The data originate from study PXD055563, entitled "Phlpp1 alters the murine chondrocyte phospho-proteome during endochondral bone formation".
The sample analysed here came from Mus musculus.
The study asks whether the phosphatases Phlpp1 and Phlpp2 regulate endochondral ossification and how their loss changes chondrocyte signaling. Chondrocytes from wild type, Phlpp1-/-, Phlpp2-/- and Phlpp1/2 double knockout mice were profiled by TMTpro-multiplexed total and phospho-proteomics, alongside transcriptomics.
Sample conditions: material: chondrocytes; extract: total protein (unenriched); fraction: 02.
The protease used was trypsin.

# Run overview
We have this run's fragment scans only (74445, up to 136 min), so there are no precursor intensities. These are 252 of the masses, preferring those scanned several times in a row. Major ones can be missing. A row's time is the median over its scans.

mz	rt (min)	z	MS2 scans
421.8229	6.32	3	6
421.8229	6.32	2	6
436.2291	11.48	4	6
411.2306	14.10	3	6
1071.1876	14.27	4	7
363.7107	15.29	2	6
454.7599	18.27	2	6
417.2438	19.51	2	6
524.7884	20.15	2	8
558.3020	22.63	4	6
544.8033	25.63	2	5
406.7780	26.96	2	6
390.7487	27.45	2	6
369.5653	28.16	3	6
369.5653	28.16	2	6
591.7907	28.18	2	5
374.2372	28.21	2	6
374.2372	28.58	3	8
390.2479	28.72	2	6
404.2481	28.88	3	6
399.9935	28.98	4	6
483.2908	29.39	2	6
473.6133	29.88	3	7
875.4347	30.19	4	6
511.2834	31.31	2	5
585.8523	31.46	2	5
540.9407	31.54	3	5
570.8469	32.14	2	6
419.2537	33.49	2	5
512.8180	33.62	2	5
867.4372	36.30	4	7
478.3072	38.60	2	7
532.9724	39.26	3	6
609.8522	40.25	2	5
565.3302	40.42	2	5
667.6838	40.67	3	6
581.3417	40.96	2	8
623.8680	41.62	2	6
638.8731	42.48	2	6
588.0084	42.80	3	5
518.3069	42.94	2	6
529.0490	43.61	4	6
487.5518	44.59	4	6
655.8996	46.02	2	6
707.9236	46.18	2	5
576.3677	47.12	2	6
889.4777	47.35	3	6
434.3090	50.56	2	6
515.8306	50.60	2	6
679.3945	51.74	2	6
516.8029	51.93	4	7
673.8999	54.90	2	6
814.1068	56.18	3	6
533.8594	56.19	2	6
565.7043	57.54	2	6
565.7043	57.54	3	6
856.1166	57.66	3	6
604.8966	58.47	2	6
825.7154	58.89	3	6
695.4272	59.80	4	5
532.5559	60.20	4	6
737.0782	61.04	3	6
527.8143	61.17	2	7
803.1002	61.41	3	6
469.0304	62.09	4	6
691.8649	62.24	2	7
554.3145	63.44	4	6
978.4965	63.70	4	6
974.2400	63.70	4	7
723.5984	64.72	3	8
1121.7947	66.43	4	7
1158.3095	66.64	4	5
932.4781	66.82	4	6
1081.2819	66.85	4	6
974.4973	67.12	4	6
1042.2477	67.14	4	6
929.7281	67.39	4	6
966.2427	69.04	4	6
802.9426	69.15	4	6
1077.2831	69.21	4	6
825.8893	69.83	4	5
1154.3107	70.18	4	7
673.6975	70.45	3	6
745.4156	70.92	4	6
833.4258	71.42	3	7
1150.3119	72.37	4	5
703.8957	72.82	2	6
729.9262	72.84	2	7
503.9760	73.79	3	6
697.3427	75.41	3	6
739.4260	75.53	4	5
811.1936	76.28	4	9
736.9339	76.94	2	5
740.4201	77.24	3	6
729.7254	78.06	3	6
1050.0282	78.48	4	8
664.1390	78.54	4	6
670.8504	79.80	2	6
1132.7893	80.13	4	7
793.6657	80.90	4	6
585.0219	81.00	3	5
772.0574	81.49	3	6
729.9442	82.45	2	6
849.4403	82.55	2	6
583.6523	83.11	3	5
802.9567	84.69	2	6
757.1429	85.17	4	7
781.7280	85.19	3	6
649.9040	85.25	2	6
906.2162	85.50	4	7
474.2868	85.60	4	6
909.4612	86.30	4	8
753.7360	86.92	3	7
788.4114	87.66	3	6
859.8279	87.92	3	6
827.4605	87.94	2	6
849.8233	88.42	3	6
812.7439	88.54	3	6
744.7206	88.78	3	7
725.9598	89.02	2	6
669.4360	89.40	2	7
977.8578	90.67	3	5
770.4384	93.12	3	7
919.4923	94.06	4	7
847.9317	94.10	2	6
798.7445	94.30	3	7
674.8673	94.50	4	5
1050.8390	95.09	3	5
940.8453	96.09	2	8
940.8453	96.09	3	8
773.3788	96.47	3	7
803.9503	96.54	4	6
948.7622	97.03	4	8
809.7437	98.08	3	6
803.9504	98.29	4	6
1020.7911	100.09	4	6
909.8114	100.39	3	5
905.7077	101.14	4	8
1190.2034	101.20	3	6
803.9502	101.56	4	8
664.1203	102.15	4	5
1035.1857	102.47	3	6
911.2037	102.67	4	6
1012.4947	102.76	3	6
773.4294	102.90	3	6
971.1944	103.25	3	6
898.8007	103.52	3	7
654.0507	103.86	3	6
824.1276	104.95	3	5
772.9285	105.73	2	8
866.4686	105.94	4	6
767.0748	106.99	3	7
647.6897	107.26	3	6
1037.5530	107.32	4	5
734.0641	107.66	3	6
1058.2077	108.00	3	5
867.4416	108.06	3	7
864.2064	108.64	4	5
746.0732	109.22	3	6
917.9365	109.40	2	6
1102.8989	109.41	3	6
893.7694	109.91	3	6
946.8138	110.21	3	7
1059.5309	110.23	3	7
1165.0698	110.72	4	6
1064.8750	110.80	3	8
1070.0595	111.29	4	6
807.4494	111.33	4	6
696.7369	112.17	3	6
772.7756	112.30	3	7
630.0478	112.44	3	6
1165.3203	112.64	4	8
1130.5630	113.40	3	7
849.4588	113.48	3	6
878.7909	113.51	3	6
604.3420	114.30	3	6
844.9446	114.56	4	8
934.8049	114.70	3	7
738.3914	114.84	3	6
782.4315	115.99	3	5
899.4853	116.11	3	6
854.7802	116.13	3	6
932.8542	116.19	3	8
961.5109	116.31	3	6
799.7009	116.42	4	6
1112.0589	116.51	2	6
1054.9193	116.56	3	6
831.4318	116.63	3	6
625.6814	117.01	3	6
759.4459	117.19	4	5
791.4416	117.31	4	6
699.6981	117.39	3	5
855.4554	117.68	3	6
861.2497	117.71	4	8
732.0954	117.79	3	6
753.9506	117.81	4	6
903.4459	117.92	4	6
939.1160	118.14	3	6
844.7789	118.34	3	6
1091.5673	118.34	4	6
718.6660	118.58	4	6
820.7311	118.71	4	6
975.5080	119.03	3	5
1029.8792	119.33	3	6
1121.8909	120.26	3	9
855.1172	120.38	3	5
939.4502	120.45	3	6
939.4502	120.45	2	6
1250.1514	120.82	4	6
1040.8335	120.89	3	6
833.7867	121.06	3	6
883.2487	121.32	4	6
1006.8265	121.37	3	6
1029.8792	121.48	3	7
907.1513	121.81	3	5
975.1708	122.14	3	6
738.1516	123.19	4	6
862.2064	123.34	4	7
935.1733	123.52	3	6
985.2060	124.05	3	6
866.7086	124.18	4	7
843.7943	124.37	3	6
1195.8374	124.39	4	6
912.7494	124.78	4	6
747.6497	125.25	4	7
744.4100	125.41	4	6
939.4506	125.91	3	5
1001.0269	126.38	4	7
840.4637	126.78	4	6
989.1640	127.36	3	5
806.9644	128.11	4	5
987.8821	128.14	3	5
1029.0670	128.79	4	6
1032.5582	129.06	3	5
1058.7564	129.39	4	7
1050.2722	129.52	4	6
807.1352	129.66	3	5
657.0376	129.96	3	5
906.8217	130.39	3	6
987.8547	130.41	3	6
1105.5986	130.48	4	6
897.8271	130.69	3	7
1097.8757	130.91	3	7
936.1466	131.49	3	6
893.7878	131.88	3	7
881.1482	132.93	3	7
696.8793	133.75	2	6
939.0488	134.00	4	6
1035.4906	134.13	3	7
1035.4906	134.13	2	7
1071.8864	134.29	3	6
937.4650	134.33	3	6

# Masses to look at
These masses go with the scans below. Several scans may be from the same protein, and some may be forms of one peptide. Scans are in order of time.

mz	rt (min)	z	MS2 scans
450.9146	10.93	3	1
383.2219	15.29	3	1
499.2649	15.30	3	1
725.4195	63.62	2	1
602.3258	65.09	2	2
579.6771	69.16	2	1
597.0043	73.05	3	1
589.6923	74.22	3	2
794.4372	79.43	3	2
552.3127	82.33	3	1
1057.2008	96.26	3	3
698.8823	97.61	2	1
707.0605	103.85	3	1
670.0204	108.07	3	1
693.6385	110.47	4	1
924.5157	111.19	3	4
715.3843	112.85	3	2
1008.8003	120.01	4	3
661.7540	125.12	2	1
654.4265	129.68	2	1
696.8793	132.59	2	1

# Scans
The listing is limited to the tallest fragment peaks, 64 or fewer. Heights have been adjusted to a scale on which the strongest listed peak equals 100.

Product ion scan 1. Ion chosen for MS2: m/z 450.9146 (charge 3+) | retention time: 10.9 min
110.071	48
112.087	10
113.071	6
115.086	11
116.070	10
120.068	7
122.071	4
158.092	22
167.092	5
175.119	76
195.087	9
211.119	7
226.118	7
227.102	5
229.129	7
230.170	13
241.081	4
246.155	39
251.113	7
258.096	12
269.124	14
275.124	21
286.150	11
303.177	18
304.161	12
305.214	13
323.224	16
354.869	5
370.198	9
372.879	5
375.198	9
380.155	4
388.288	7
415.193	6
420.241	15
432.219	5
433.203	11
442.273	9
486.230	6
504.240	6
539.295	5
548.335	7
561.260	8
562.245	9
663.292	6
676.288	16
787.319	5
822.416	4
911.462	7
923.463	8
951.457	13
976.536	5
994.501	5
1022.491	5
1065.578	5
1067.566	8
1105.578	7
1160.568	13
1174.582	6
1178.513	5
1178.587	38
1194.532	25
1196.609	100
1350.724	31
Rank 1: EREK[+304.2071]EEAR (confident, 99%)
Peaks accounted for: immonium R-NH3 112.087, y1-NH3 158.092, y1 175.119, y2-NH3 229.129, y2 246.155, b2-NH3 269.124, b2 286.150, intact tag 305.214, y3 375.198, b3 415.193, y4-H2O 486.230, y4 504.240, b5 976.536, y6 1065.578, b6 1105.578, precursor 1350.724

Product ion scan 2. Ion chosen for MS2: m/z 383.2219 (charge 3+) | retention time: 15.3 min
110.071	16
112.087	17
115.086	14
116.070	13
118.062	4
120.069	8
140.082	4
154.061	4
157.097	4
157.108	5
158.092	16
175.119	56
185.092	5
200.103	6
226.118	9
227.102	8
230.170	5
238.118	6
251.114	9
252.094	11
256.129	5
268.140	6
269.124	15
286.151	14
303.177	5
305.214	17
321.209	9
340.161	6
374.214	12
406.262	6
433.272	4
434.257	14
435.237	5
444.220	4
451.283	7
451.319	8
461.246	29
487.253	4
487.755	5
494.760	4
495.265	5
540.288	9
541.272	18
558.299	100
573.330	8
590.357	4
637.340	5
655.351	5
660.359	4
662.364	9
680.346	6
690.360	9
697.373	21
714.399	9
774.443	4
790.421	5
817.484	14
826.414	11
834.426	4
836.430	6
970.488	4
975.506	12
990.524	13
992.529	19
Rank 1: [+304.2071]-ERPSAQR (confident, 98%)
Peaks accounted for: immonium R-NH3 112.087, int PS-CO 157.097, y1-H2O 157.108, y1-NH3 158.092, y1 175.119, int PS 185.092, int AQ 200.103, int PSA-H2O 238.118, int PSA 256.129, y2-NH3 286.151, y2 303.177, intact tag 305.214, y3 374.214, a1 406.262, b1 434.257, y4-NH3 444.220, y4 461.246, y5-H2O 540.288, y5-NH3 541.272, y5 558.299, b2-NH3 573.330, b2 590.357, y6-NH3 697.373, y6 714.399, b4 774.443

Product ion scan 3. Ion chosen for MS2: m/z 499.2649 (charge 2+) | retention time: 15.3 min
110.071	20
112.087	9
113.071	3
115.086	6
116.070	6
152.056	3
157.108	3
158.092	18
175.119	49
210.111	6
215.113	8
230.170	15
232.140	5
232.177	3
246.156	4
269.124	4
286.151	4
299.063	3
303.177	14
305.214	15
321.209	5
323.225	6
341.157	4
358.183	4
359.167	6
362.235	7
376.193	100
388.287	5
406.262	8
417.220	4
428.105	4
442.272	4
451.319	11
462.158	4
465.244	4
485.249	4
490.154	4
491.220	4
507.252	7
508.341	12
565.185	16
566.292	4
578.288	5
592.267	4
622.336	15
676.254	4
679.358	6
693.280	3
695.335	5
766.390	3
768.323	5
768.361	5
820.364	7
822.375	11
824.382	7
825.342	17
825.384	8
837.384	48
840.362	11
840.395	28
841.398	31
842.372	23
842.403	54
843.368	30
Rank 1: [+304.2071]-TTDGSGR (confident, 99%)
Peaks accounted for: immonium R-NH3 112.087, y1-H2O 157.108, y1-NH3 158.092, y1 175.119, y2-NH3 215.113, y2 232.140, intact tag 305.214, y4-H2O 358.183, y4-NH3 359.167, y4 376.193, b1 406.262, y5 491.220, y6 592.267, b3 622.336, b4 679.358, b5 766.390

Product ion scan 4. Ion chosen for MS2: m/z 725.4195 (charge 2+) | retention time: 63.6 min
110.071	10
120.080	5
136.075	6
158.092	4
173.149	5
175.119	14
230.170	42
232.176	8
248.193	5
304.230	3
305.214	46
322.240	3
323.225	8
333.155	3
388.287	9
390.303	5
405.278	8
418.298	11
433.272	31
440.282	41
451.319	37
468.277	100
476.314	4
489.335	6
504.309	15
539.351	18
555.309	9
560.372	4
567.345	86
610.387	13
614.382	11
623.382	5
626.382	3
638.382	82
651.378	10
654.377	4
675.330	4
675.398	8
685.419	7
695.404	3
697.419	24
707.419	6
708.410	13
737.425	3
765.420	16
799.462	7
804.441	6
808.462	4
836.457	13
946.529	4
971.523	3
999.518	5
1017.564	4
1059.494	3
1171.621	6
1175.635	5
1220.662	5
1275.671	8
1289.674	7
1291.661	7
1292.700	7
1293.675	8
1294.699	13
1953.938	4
Rank 1: [+304.2071]-QAFNAYK[+304.2071] (confident, 99%)
Peaks accounted for: immonium F 120.080, immonium Y 136.075, intact tag 305.214, int AFN 333.155, a1 405.278, b1 433.272, y1 451.319, a2 476.314, b2 504.309, y2 614.382, a3 623.382, b3 651.378, y3 685.419, a4 737.425, b4 765.420, y4 799.462, a5 808.462, b5 836.457, y5 946.529, a6 971.523, b6 999.518, y6 1017.564

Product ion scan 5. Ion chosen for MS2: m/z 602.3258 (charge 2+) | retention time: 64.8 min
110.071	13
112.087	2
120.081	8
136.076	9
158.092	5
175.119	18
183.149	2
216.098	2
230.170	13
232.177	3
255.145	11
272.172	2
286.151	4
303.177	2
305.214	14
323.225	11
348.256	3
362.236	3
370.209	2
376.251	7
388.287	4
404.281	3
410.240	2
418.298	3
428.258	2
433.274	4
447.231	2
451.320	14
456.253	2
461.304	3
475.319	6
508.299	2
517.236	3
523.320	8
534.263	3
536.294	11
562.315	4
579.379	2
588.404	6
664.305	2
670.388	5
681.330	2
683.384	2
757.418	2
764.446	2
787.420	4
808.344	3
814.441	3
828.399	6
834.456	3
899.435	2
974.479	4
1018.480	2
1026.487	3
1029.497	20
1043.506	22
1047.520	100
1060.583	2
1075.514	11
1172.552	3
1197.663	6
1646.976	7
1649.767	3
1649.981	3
Rank 1: [+304.2071]-AFFSGSQR (confident, 99%)
Peaks accounted for: immonium R-NH3 112.087, immonium F 120.081, y1-NH3 158.092, y1 175.119, y2-NH3 286.151, y2 303.177, intact tag 305.214, a1 348.256, b1 376.251, y4 447.231, y5-NH3 517.236, b2 523.320, y5 534.263, y6-NH3 664.305, b3 670.388, y6 681.330, b4 757.418, b5 814.441, y7 828.399

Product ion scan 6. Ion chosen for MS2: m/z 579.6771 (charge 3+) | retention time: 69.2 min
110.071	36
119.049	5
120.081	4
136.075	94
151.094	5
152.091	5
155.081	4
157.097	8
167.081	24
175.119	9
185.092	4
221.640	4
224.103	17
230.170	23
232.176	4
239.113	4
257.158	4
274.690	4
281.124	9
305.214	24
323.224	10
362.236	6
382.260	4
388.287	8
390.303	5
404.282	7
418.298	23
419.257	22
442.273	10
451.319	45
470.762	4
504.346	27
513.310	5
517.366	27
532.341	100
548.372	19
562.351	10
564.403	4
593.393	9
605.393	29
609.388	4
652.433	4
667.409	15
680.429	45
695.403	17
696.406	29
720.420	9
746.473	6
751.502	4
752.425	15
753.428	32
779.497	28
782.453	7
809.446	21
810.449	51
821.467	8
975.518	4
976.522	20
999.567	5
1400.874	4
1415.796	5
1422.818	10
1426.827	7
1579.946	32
Rank 1: [+304.2071]-LVYVHTN[+0.9840]GPK[+304.2071] (confident, 99%)
Peaks accounted for: immonium H 110.071, immonium Y 136.075, y2++ 274.690, intact tag 305.214, a1 390.303, b1 418.298, y1 451.319, y6-H2O++ 470.762, b2 517.366, y2 548.372, y3 605.393, a3 652.433, b3 680.429, y4 720.420, a4 751.502, b4 779.497, y5 821.467

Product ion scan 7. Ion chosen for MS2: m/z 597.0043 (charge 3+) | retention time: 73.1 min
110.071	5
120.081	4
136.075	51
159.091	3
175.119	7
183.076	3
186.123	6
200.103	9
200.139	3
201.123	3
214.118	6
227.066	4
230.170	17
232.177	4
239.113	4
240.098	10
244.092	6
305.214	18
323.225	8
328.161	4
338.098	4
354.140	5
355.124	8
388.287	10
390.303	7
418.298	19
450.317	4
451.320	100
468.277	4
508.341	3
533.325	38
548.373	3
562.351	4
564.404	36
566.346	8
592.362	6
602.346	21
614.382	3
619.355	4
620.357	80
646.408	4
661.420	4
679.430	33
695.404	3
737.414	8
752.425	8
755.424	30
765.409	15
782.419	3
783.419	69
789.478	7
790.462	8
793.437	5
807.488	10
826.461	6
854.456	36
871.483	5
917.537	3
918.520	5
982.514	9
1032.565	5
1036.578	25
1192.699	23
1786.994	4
Rank 1: [+304.2071]-IDSYAQQDLK[+304.2071] (confident, 99%)
Peaks accounted for: immonium Y 136.075, int AQ 200.103, int QD 244.092, intact tag 305.214, int AQQ 328.161, a1 390.303, b1 418.298, y1 451.320, y5++ 468.277, b2 533.325, y2 564.404, a3 592.362, b3-H2O 602.346, b3 620.357, y3-H2O 661.420, y3 679.430, a4 755.424, b4-H2O 765.409, b4 783.419, y4-H2O 789.478, y4-NH3 790.462, y4 807.488, a5 826.461, b5 854.456, y5-H2O 917.537, y5-NH3 918.520, b6 982.514

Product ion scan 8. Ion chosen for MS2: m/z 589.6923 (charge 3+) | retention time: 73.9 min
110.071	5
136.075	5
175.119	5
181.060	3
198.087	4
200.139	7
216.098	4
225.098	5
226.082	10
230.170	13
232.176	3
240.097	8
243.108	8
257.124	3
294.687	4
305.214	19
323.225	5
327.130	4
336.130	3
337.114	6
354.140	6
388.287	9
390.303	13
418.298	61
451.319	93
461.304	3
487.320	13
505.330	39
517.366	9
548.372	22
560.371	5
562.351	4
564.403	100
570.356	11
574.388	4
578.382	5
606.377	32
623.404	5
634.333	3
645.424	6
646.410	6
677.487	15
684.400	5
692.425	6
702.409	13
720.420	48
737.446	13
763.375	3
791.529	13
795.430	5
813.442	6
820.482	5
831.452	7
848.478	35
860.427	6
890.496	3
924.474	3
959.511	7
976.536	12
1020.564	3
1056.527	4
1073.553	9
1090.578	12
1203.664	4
Rank 1: [+304.2071]-LSTNQQNILK[+304.2071] (confident, 99%)
Peaks accounted for: int TN-H2O 198.087, int TN 216.098, int NQ 243.108, int QQ 257.124, intact tag 305.214, a1 390.303, b1 418.298, y1 451.319, b2-H2O 487.320, b2 505.330, y2 564.403, a3 578.382, b3 606.377, y3 677.487, a4 692.425, b4-H2O 702.409, b4 720.420, y4 791.529, a5 820.482, b5-NH3 831.452, b5 848.478, b6-NH3 959.511, b6 976.536, b7-NH3 1073.553, b7 1090.578, b8 1203.664

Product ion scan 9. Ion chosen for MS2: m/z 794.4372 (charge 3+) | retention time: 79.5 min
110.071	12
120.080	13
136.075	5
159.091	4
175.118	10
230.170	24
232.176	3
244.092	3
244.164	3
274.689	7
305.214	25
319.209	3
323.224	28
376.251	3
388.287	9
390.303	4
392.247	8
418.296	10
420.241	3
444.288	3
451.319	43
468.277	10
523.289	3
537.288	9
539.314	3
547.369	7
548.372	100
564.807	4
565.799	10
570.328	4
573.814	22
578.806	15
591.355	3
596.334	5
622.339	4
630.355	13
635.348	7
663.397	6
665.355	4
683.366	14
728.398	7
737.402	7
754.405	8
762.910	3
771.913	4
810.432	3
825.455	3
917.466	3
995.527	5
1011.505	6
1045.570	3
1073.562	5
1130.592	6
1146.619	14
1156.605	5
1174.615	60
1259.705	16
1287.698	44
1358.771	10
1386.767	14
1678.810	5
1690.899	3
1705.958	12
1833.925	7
Rank 1: [+304.2071]-RFSFSGSTLVSSSADPK[+304.2071] (confident, 99%)
Peaks accounted for: immonium F 120.080, y2++ 274.689, intact tag 305.214, y1 451.319, b7++ 537.288, y2 548.372, b8-H2O++ 578.806, b2-NH3 591.355, b9-H2O++ 635.348, y3 663.397, b11-H2O++ 728.398, b11++ 737.402, b12-H2O++ 771.913, b4-NH3 825.455, b15++ 917.466, y7 995.527, a7 1045.570, b7 1073.562, a8 1146.619, b8-H2O 1156.605, b8 1174.615, a9 1259.705, b9 1287.698, a10 1358.771, b10 1386.767, b15 1833.925

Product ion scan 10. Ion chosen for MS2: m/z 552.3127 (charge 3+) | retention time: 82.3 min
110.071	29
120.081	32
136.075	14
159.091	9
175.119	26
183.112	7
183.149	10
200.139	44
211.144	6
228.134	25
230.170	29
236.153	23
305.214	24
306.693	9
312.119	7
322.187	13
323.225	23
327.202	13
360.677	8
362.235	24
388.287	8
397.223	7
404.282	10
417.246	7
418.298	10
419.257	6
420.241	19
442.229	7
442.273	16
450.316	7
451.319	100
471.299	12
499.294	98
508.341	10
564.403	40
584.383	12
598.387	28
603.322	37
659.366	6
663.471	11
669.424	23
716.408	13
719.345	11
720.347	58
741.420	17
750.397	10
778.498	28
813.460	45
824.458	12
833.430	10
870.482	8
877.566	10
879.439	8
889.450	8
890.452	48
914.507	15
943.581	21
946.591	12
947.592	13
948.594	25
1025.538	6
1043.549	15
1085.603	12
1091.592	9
Rank 1: [+304.2071]-GHLETPIWIER (confident, 99%)
Peaks accounted for: immonium H 110.071, immonium W 159.091, y1 175.119, intact tag 305.214, b3++ 306.693, b1 362.235, int PIW 397.223, y3 417.246, a2 471.299, b2 499.294, a3 584.383, y4 603.322, y5 716.408, b4 741.420, y6 813.460, b5-H2O 824.458, y7 914.507, y8-H2O 1025.538, y8 1043.549

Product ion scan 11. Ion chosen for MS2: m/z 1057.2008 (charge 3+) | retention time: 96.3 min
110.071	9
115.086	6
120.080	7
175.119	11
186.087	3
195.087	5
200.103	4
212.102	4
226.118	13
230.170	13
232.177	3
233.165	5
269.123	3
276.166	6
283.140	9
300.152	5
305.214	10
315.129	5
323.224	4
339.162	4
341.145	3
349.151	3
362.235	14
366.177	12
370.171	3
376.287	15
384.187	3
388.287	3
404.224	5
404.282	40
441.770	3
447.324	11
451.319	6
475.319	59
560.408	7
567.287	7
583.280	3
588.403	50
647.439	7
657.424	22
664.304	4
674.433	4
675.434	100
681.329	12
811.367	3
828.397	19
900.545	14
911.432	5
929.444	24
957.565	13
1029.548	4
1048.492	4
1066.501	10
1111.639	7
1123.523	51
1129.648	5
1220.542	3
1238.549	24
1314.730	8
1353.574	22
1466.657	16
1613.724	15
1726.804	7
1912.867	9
Rank 1: [+304.2071]-VALSPQGTAQGELFLDDGHTFNYQTR (confident, 99%)
Peaks accounted for: immonium H 110.071, immonium F 120.080, y1 175.119, int QG 186.087, int GH 195.087, int AQ 200.103, int PQ 226.118, y2 276.166, int PQG 283.140, int GEL 300.152, intact tag 305.214, int QGE 315.129, int SPQG 370.171, a1 376.287, int PQGT 384.187, y3 404.224, b1 404.282, a2 447.324, b2 475.319, a3 560.408, y4 567.287, int PQGTAQ 583.280, b3 588.403, a4 647.439, b4-H2O 657.424, y5-NH3 664.304, b4 675.434, y5 681.329, y6-NH3 811.367, y6 828.397, b6 900.545, y7-H2O 911.432, y7 929.444, b7 957.565, y8-H2O 1048.492, y8 1066.501, b9-H2O 1111.639, y9 1123.523, b9 1129.648, y10-H2O 1220.542, y10 1238.549, b11 1314.730, y11 1353.574, y12 1466.657, y13 1613.724, y14 1726.804, y16 1912.867

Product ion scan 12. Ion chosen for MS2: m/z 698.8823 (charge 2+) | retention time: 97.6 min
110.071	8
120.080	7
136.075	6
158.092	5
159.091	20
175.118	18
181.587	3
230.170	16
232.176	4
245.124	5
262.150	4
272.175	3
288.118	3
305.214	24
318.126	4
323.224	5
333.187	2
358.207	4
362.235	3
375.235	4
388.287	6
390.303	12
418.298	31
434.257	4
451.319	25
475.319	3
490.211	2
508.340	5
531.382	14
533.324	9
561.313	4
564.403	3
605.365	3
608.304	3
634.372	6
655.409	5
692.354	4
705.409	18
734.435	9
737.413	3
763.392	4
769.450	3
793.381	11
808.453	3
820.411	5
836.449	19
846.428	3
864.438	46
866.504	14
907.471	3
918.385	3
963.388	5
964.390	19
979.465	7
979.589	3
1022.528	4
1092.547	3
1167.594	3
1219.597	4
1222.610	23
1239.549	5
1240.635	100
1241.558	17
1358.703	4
Rank 1: [+304.2071]-LDTAMWLSR (confident, 99%)
Peaks accounted for: y1-NH3 158.092, immonium W 159.091, y1 175.118, y2-NH3 245.124, y2 262.150, int DTA 288.118, intact tag 305.214, y3-NH3 358.207, y3 375.235, a1 390.303, b1 418.298, int TAMW 490.211, b2 533.324, y4 561.313, b3 634.372, y5 692.354, b4 705.409, y6 763.392, a5 808.453, b5 836.449, y7-H2O 846.428, y7 864.438, y8 979.465, b6 1022.528

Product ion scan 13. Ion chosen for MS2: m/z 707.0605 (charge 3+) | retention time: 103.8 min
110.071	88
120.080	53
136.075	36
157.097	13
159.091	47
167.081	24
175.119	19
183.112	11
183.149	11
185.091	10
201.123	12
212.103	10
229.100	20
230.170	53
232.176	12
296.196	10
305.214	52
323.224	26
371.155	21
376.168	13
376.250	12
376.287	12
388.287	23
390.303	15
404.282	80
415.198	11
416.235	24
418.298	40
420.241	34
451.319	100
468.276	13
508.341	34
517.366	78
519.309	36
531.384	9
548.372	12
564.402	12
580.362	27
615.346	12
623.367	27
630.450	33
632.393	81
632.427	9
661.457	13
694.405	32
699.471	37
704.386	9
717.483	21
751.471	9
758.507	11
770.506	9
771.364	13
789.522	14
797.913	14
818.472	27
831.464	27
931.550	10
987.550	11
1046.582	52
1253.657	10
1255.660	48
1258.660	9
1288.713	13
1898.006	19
Rank 1: [+304.2071]-DVIWLDIEHADGK[+304.2071] (confident, 99%)
Peaks accounted for: immonium H 110.071, immonium W 159.091, intact tag 305.214, int WLD 415.198, y5++ 416.235, b1 420.241, y1 451.319, y2 508.341, b2 519.309, y3 623.367, b3 632.393, y4 694.405, b9-H2O++ 704.386, b4 818.472, y5 831.464, b5 931.550, b6 1046.582, b8 1288.713

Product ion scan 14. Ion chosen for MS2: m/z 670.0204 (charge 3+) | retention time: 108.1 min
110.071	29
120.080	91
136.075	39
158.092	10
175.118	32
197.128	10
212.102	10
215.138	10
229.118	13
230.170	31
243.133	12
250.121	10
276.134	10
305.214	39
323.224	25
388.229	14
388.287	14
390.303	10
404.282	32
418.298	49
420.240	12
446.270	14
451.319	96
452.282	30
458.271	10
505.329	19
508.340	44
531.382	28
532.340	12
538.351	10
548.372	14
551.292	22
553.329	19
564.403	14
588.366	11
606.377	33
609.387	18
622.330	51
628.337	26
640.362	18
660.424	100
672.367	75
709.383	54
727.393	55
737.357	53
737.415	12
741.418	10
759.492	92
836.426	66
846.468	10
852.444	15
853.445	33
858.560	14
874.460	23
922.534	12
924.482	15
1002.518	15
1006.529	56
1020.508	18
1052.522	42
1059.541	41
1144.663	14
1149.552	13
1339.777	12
Rank 1: [+304.2071]-FTSSFQGIVDAYGVGR (confident, 99%)
Peaks accounted for: immonium F 120.080, immonium Y 136.075, y1-NH3 158.092, y1 175.118, intact tag 305.214, y4 388.229, b1 452.282, y5 551.292, b2 553.329, y6 622.330, b3 640.362, b4-H2O 709.383, b4 727.393, y7 737.357, y8 836.426, a5 846.468, b5 874.460, b6 1002.518, y10 1006.529, b7 1059.541
Probable co-eluting peptide: [+304.2071]-IIEVVEANYPETLGR (3+), giving y4 446.270, b2 531.382, b3 660.424, y6 672.367, b4 759.492, b5 858.560, y9 1020.508, y10 1149.552

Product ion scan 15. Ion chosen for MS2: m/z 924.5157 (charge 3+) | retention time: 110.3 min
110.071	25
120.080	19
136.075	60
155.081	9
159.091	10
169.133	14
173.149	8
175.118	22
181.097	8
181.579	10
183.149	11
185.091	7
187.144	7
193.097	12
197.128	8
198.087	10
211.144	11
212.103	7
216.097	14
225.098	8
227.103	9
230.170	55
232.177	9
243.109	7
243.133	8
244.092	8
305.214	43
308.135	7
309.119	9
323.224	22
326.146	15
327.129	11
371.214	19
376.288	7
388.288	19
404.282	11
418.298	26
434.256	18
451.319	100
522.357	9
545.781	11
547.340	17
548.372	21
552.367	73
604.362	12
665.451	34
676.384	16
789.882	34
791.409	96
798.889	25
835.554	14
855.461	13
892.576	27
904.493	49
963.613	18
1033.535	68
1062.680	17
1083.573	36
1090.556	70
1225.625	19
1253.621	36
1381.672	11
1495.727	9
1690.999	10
Rank 1: [+304.2071]-ELEDLEGYQNTIVAGGLITK[+304.2071] (confident, 99%)
Peaks accounted for: immonium Y 136.075, int NT-H2O 198.087, int NT 216.097, int QN 243.109, int LE 243.133, intact tag 305.214, b1 434.256, y1 451.319, b2 547.340, y2 552.367, y3 665.451, b3 676.384, b4 791.409, y5 835.554, y6 892.576, b5 904.493, y7 963.613, b6 1033.535, y8 1062.680, b7 1090.556, a8 1225.625, b8 1253.621, b9 1381.672, b10 1495.727

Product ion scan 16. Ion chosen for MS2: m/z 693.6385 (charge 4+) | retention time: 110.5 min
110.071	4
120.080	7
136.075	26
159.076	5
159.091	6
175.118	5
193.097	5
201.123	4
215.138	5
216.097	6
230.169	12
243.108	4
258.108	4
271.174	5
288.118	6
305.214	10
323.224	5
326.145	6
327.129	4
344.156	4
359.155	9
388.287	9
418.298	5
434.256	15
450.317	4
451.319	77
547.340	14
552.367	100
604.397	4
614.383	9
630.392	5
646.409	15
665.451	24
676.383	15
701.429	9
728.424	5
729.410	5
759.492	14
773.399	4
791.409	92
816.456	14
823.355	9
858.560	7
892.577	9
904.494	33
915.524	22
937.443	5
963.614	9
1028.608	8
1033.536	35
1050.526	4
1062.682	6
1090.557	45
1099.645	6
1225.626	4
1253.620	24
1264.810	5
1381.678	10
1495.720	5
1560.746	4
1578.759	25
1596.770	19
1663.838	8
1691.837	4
Same neutral mass as scan 15, at another charge and at about the same time. The peaks in common include scan 15's b9, b10, y1, y2, y3, y6, y7 and y8.
Rank 1: [+304.2071]-ELEDLEGYQNTIVAGGLITK[+304.2071] (confident, 99%)
Peaks accounted for: immonium Y 136.075, int TI 215.138, int NT 216.097, int QN 243.108, intact tag 305.214, int QNT-H2O 326.145, int QNT 344.156, b1 434.256, y1 451.319, b2 547.340, y2 552.367, y10-NH3++ 630.392, y3 665.451, b3 676.383, b4-H2O 773.399, b4 791.409, y6 892.577, b5 904.494, y7 963.614, b6 1033.536, y8 1062.682, b7 1090.557, a8 1225.626, b8 1253.620, b9 1381.678, b10 1495.720, b11-H2O 1578.759, b11 1596.770, b12-H2O 1691.837

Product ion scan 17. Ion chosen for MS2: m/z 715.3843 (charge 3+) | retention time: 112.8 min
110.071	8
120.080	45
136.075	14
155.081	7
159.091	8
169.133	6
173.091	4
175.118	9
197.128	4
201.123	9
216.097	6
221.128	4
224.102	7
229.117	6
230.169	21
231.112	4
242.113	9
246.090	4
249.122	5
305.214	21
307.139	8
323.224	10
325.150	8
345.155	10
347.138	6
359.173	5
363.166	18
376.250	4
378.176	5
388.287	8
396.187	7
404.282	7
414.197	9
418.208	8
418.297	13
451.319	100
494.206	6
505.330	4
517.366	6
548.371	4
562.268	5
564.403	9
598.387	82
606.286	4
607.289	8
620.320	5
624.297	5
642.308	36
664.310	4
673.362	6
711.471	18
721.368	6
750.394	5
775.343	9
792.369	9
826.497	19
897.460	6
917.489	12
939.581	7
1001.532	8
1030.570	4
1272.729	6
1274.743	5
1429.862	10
Rank 1: FTNMLGQPGSTALDLFK[+304.2071] (confident, 99%)
Peaks accounted for: immonium F 120.080, int PG 155.081, int TA 173.091, int LD-CO 201.123, int TN 216.097, a2 221.128, int PGS-H2O 224.102, int LD 229.117, b2-H2O 231.112, int PGS 242.113, int NM 246.090, b2 249.122, intact tag 305.214, b3-H2O 345.155, int TNM 347.138, int NML 359.173, b3 363.166, int PGSTA 414.197, y1 451.319, b4 494.206, y2 598.387, b5 607.289, b6 664.310, y3 711.471, b7-NH3 775.343, b7 792.369, y4 826.497, y5 939.581

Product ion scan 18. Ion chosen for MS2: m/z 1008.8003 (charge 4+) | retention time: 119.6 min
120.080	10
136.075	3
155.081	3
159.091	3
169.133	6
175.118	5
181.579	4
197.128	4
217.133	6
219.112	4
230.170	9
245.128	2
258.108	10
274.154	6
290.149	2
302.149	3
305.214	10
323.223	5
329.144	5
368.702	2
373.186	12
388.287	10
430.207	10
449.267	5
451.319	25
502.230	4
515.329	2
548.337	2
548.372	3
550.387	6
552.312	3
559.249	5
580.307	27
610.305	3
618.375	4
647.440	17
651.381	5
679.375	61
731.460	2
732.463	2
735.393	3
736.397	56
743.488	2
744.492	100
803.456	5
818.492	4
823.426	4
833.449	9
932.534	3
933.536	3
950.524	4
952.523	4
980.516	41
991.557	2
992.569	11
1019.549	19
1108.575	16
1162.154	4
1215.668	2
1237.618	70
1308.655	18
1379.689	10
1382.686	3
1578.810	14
Rank 1: [+304.2071]-GSMVGPFQEAAFALPVSGMDK[+304.2071]PVFTDPPVK[+304.2071] (confident, 99%)
Peaks accounted for: immonium F 120.080, int GP 155.081, int PV-CO 169.133, int PV 197.128, int PF-CO 217.133, int AF 219.112, int PF 245.128, int QE 258.108, int AAF 290.149, int GPF 302.149, intact tag 305.214, int QEA 329.144, int PFQ 373.186, int GPFQ 430.207, b2 449.267, y1 451.319, int PFQE 502.230, int DK[+304.2071] 548.337, y2 550.387, a3 552.312, b3 580.307, y3 647.440, a4 651.381, b4 679.375, b5 736.397, y4 744.492, b6 833.449, y21+++ 932.534, a7 952.523, b7 980.516, y12++ 991.557, b8 1108.575, b9 1237.618, b10 1308.655, b11 1379.689, b25-NH3++ 1578.810

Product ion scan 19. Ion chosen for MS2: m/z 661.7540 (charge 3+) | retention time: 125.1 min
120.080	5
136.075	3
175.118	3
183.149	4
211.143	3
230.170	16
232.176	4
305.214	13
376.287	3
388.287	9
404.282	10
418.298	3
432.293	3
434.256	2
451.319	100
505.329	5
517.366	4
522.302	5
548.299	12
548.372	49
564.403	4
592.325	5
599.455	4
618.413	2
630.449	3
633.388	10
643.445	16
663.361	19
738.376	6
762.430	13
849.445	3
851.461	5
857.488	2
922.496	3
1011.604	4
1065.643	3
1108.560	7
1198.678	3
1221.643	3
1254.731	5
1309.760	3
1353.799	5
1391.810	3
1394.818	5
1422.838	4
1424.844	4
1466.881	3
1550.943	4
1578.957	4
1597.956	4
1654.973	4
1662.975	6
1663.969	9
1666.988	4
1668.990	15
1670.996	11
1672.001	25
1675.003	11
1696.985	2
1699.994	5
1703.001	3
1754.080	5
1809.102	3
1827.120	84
Rank 1: unidentified

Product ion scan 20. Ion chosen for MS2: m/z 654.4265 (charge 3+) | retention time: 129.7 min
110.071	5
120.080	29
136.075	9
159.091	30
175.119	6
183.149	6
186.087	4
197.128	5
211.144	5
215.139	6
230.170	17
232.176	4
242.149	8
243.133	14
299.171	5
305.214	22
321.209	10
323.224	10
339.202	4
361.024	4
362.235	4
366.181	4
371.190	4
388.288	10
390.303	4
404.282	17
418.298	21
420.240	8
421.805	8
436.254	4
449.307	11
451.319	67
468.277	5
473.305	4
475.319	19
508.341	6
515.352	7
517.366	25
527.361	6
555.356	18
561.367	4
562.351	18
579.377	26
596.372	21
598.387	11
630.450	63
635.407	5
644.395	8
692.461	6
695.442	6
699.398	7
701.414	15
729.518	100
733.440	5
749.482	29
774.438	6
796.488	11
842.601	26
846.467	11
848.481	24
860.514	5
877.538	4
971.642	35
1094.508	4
Rank 1: [+304.2071]-VLLVLELQGLQK[+304.2071] (confident, 99%)
Peaks accounted for: int QG 186.087, int LE-CO 215.139, int LQ 242.149, int LE 243.133, int LQG 299.171, intact tag 305.214, int ELQ 371.190, b1 404.282, y1 451.319, b2 517.366, y2-H2O 561.367, y2-NH3 562.351, y2 579.377, b3 630.450, y3 692.461, b4 729.518, y4 749.482, b5 842.601, y5-NH3 860.514, y5 877.538, b6 971.642

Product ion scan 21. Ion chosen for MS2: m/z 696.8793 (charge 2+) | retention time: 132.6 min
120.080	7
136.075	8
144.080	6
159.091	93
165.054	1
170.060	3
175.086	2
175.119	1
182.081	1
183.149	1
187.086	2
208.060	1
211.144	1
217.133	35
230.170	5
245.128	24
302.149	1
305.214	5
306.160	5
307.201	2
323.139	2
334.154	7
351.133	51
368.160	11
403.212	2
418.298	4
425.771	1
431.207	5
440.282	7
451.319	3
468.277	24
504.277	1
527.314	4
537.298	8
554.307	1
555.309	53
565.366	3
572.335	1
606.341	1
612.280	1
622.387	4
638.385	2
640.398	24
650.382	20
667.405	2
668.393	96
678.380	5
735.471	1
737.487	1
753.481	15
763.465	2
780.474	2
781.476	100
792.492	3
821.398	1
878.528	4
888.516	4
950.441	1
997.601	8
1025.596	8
Rank 1: [+304.2071]-YSLLPFWY (confident, 99%)
Peaks accounted for: immonium F 120.080, immonium Y 136.075, immonium W 159.091, y1 182.081, int LP-CO 183.149, int LP 211.144, int PF-CO 217.133, int PF 245.128, intact tag 305.214, int FW-CO 306.160, int FW 334.154, y2 368.160, int PFW 431.207, a1 440.282, b1 468.277, a2 527.314, b2-H2O 537.298, b2 555.309, y4 612.280, a3 640.398, b3-H2O 650.382, b3 668.393, a4 753.481, b4-H2O 763.465, b4 781.476, b5 878.528, a6 997.601, b6 1025.596

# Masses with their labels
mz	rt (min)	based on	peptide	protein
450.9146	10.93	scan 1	EREK[+304.2071]EEAR	Prpf40a (or a close relative)
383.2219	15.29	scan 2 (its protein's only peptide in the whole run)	[+304.2071]-ERPSAQR	Nkap (rests on one peptide)
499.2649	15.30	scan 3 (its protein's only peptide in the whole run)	[+304.2071]-TTDGSGR	Gde1 (rests on one peptide)
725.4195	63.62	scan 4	[+304.2071]-QAFNAYK[+304.2071]	Prpf40a (or a close relative)
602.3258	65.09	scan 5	[+304.2071]-AFFSGSQR	Ganab
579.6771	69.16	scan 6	[+304.2071]-LVYVHTN[+0.9840]GPK[+304.2071]	Dhx30
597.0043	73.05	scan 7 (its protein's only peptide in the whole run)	[+304.2071]-IDSYAQQDLK[+304.2071]	Tspan4 (rests on one peptide)
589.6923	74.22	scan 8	[+304.2071]-LSTNQQNILK[+304.2071]	Tmem33
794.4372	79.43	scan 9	[+304.2071]-RFSFSGSTLVSSSADPK[+304.2071]	Ganab
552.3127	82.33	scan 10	[+304.2071]-GHLETPIWIER	Ganab
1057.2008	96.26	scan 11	[+304.2071]-VALSPQGTAQGELFLDDGHTFNYQTR	Ganab
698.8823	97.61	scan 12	[+304.2071]-LDTAMWLSR	Tmem33
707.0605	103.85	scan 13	[+304.2071]-DVIWLDIEHADGK[+304.2071]	Ganab
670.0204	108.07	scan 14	[+304.2071]-FTSSFQGIVDAYGVGR	Tcirg1
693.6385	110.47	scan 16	[+304.2071]-ELEDLEGYQNTIVAGGLITK[+304.2071]	Prpf40a
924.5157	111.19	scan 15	[+304.2071]-ELEDLEGYQNTIVAGGLITK[+304.2071]	Prpf40a
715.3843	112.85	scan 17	FTNMLGQPGSTALDLFK[+304.2071]	Prpf40a
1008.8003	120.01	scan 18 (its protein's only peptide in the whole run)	[+304.2071]-GSMVGPFQEAAFALPVSGMDK[+304.2071]PVFTDPPVK[+304.2071]	Pin4 (rests on one peptide)
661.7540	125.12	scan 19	unknown	-
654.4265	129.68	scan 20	[+304.2071]-VLLVLELQGLQK[+304.2071]	Ganab
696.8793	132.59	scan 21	[+304.2071]-YSLLPFWY	Ganab

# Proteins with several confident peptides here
- Scans 1, 4, 15, 16 and 17: 4 peptides of Pre-mRNA-processing factor 40 homolog A (Prpf40a, Q9R1C7). These scans cover residues 214-233, 435-441, 642-658 and 730-737 of its 953 residues. 2 of the peptides could also come from a close relative.
- Scans 5, 9, 10, 11, 13, 20 and 21: 7 peptides of Neutral alpha-glucosidase AB (Ganab, Q8BHN3). These scans cover residues 85-96, 424-436, 603-610, 705-712, 832-857 and 864-891 of its 944 residues.
- Scans 8 and 12: 2 peptides of Transmembrane protein 33 (Tmem33, Q9CR67). These scans cover residues 23-31 and 149-158 of its 247 residues.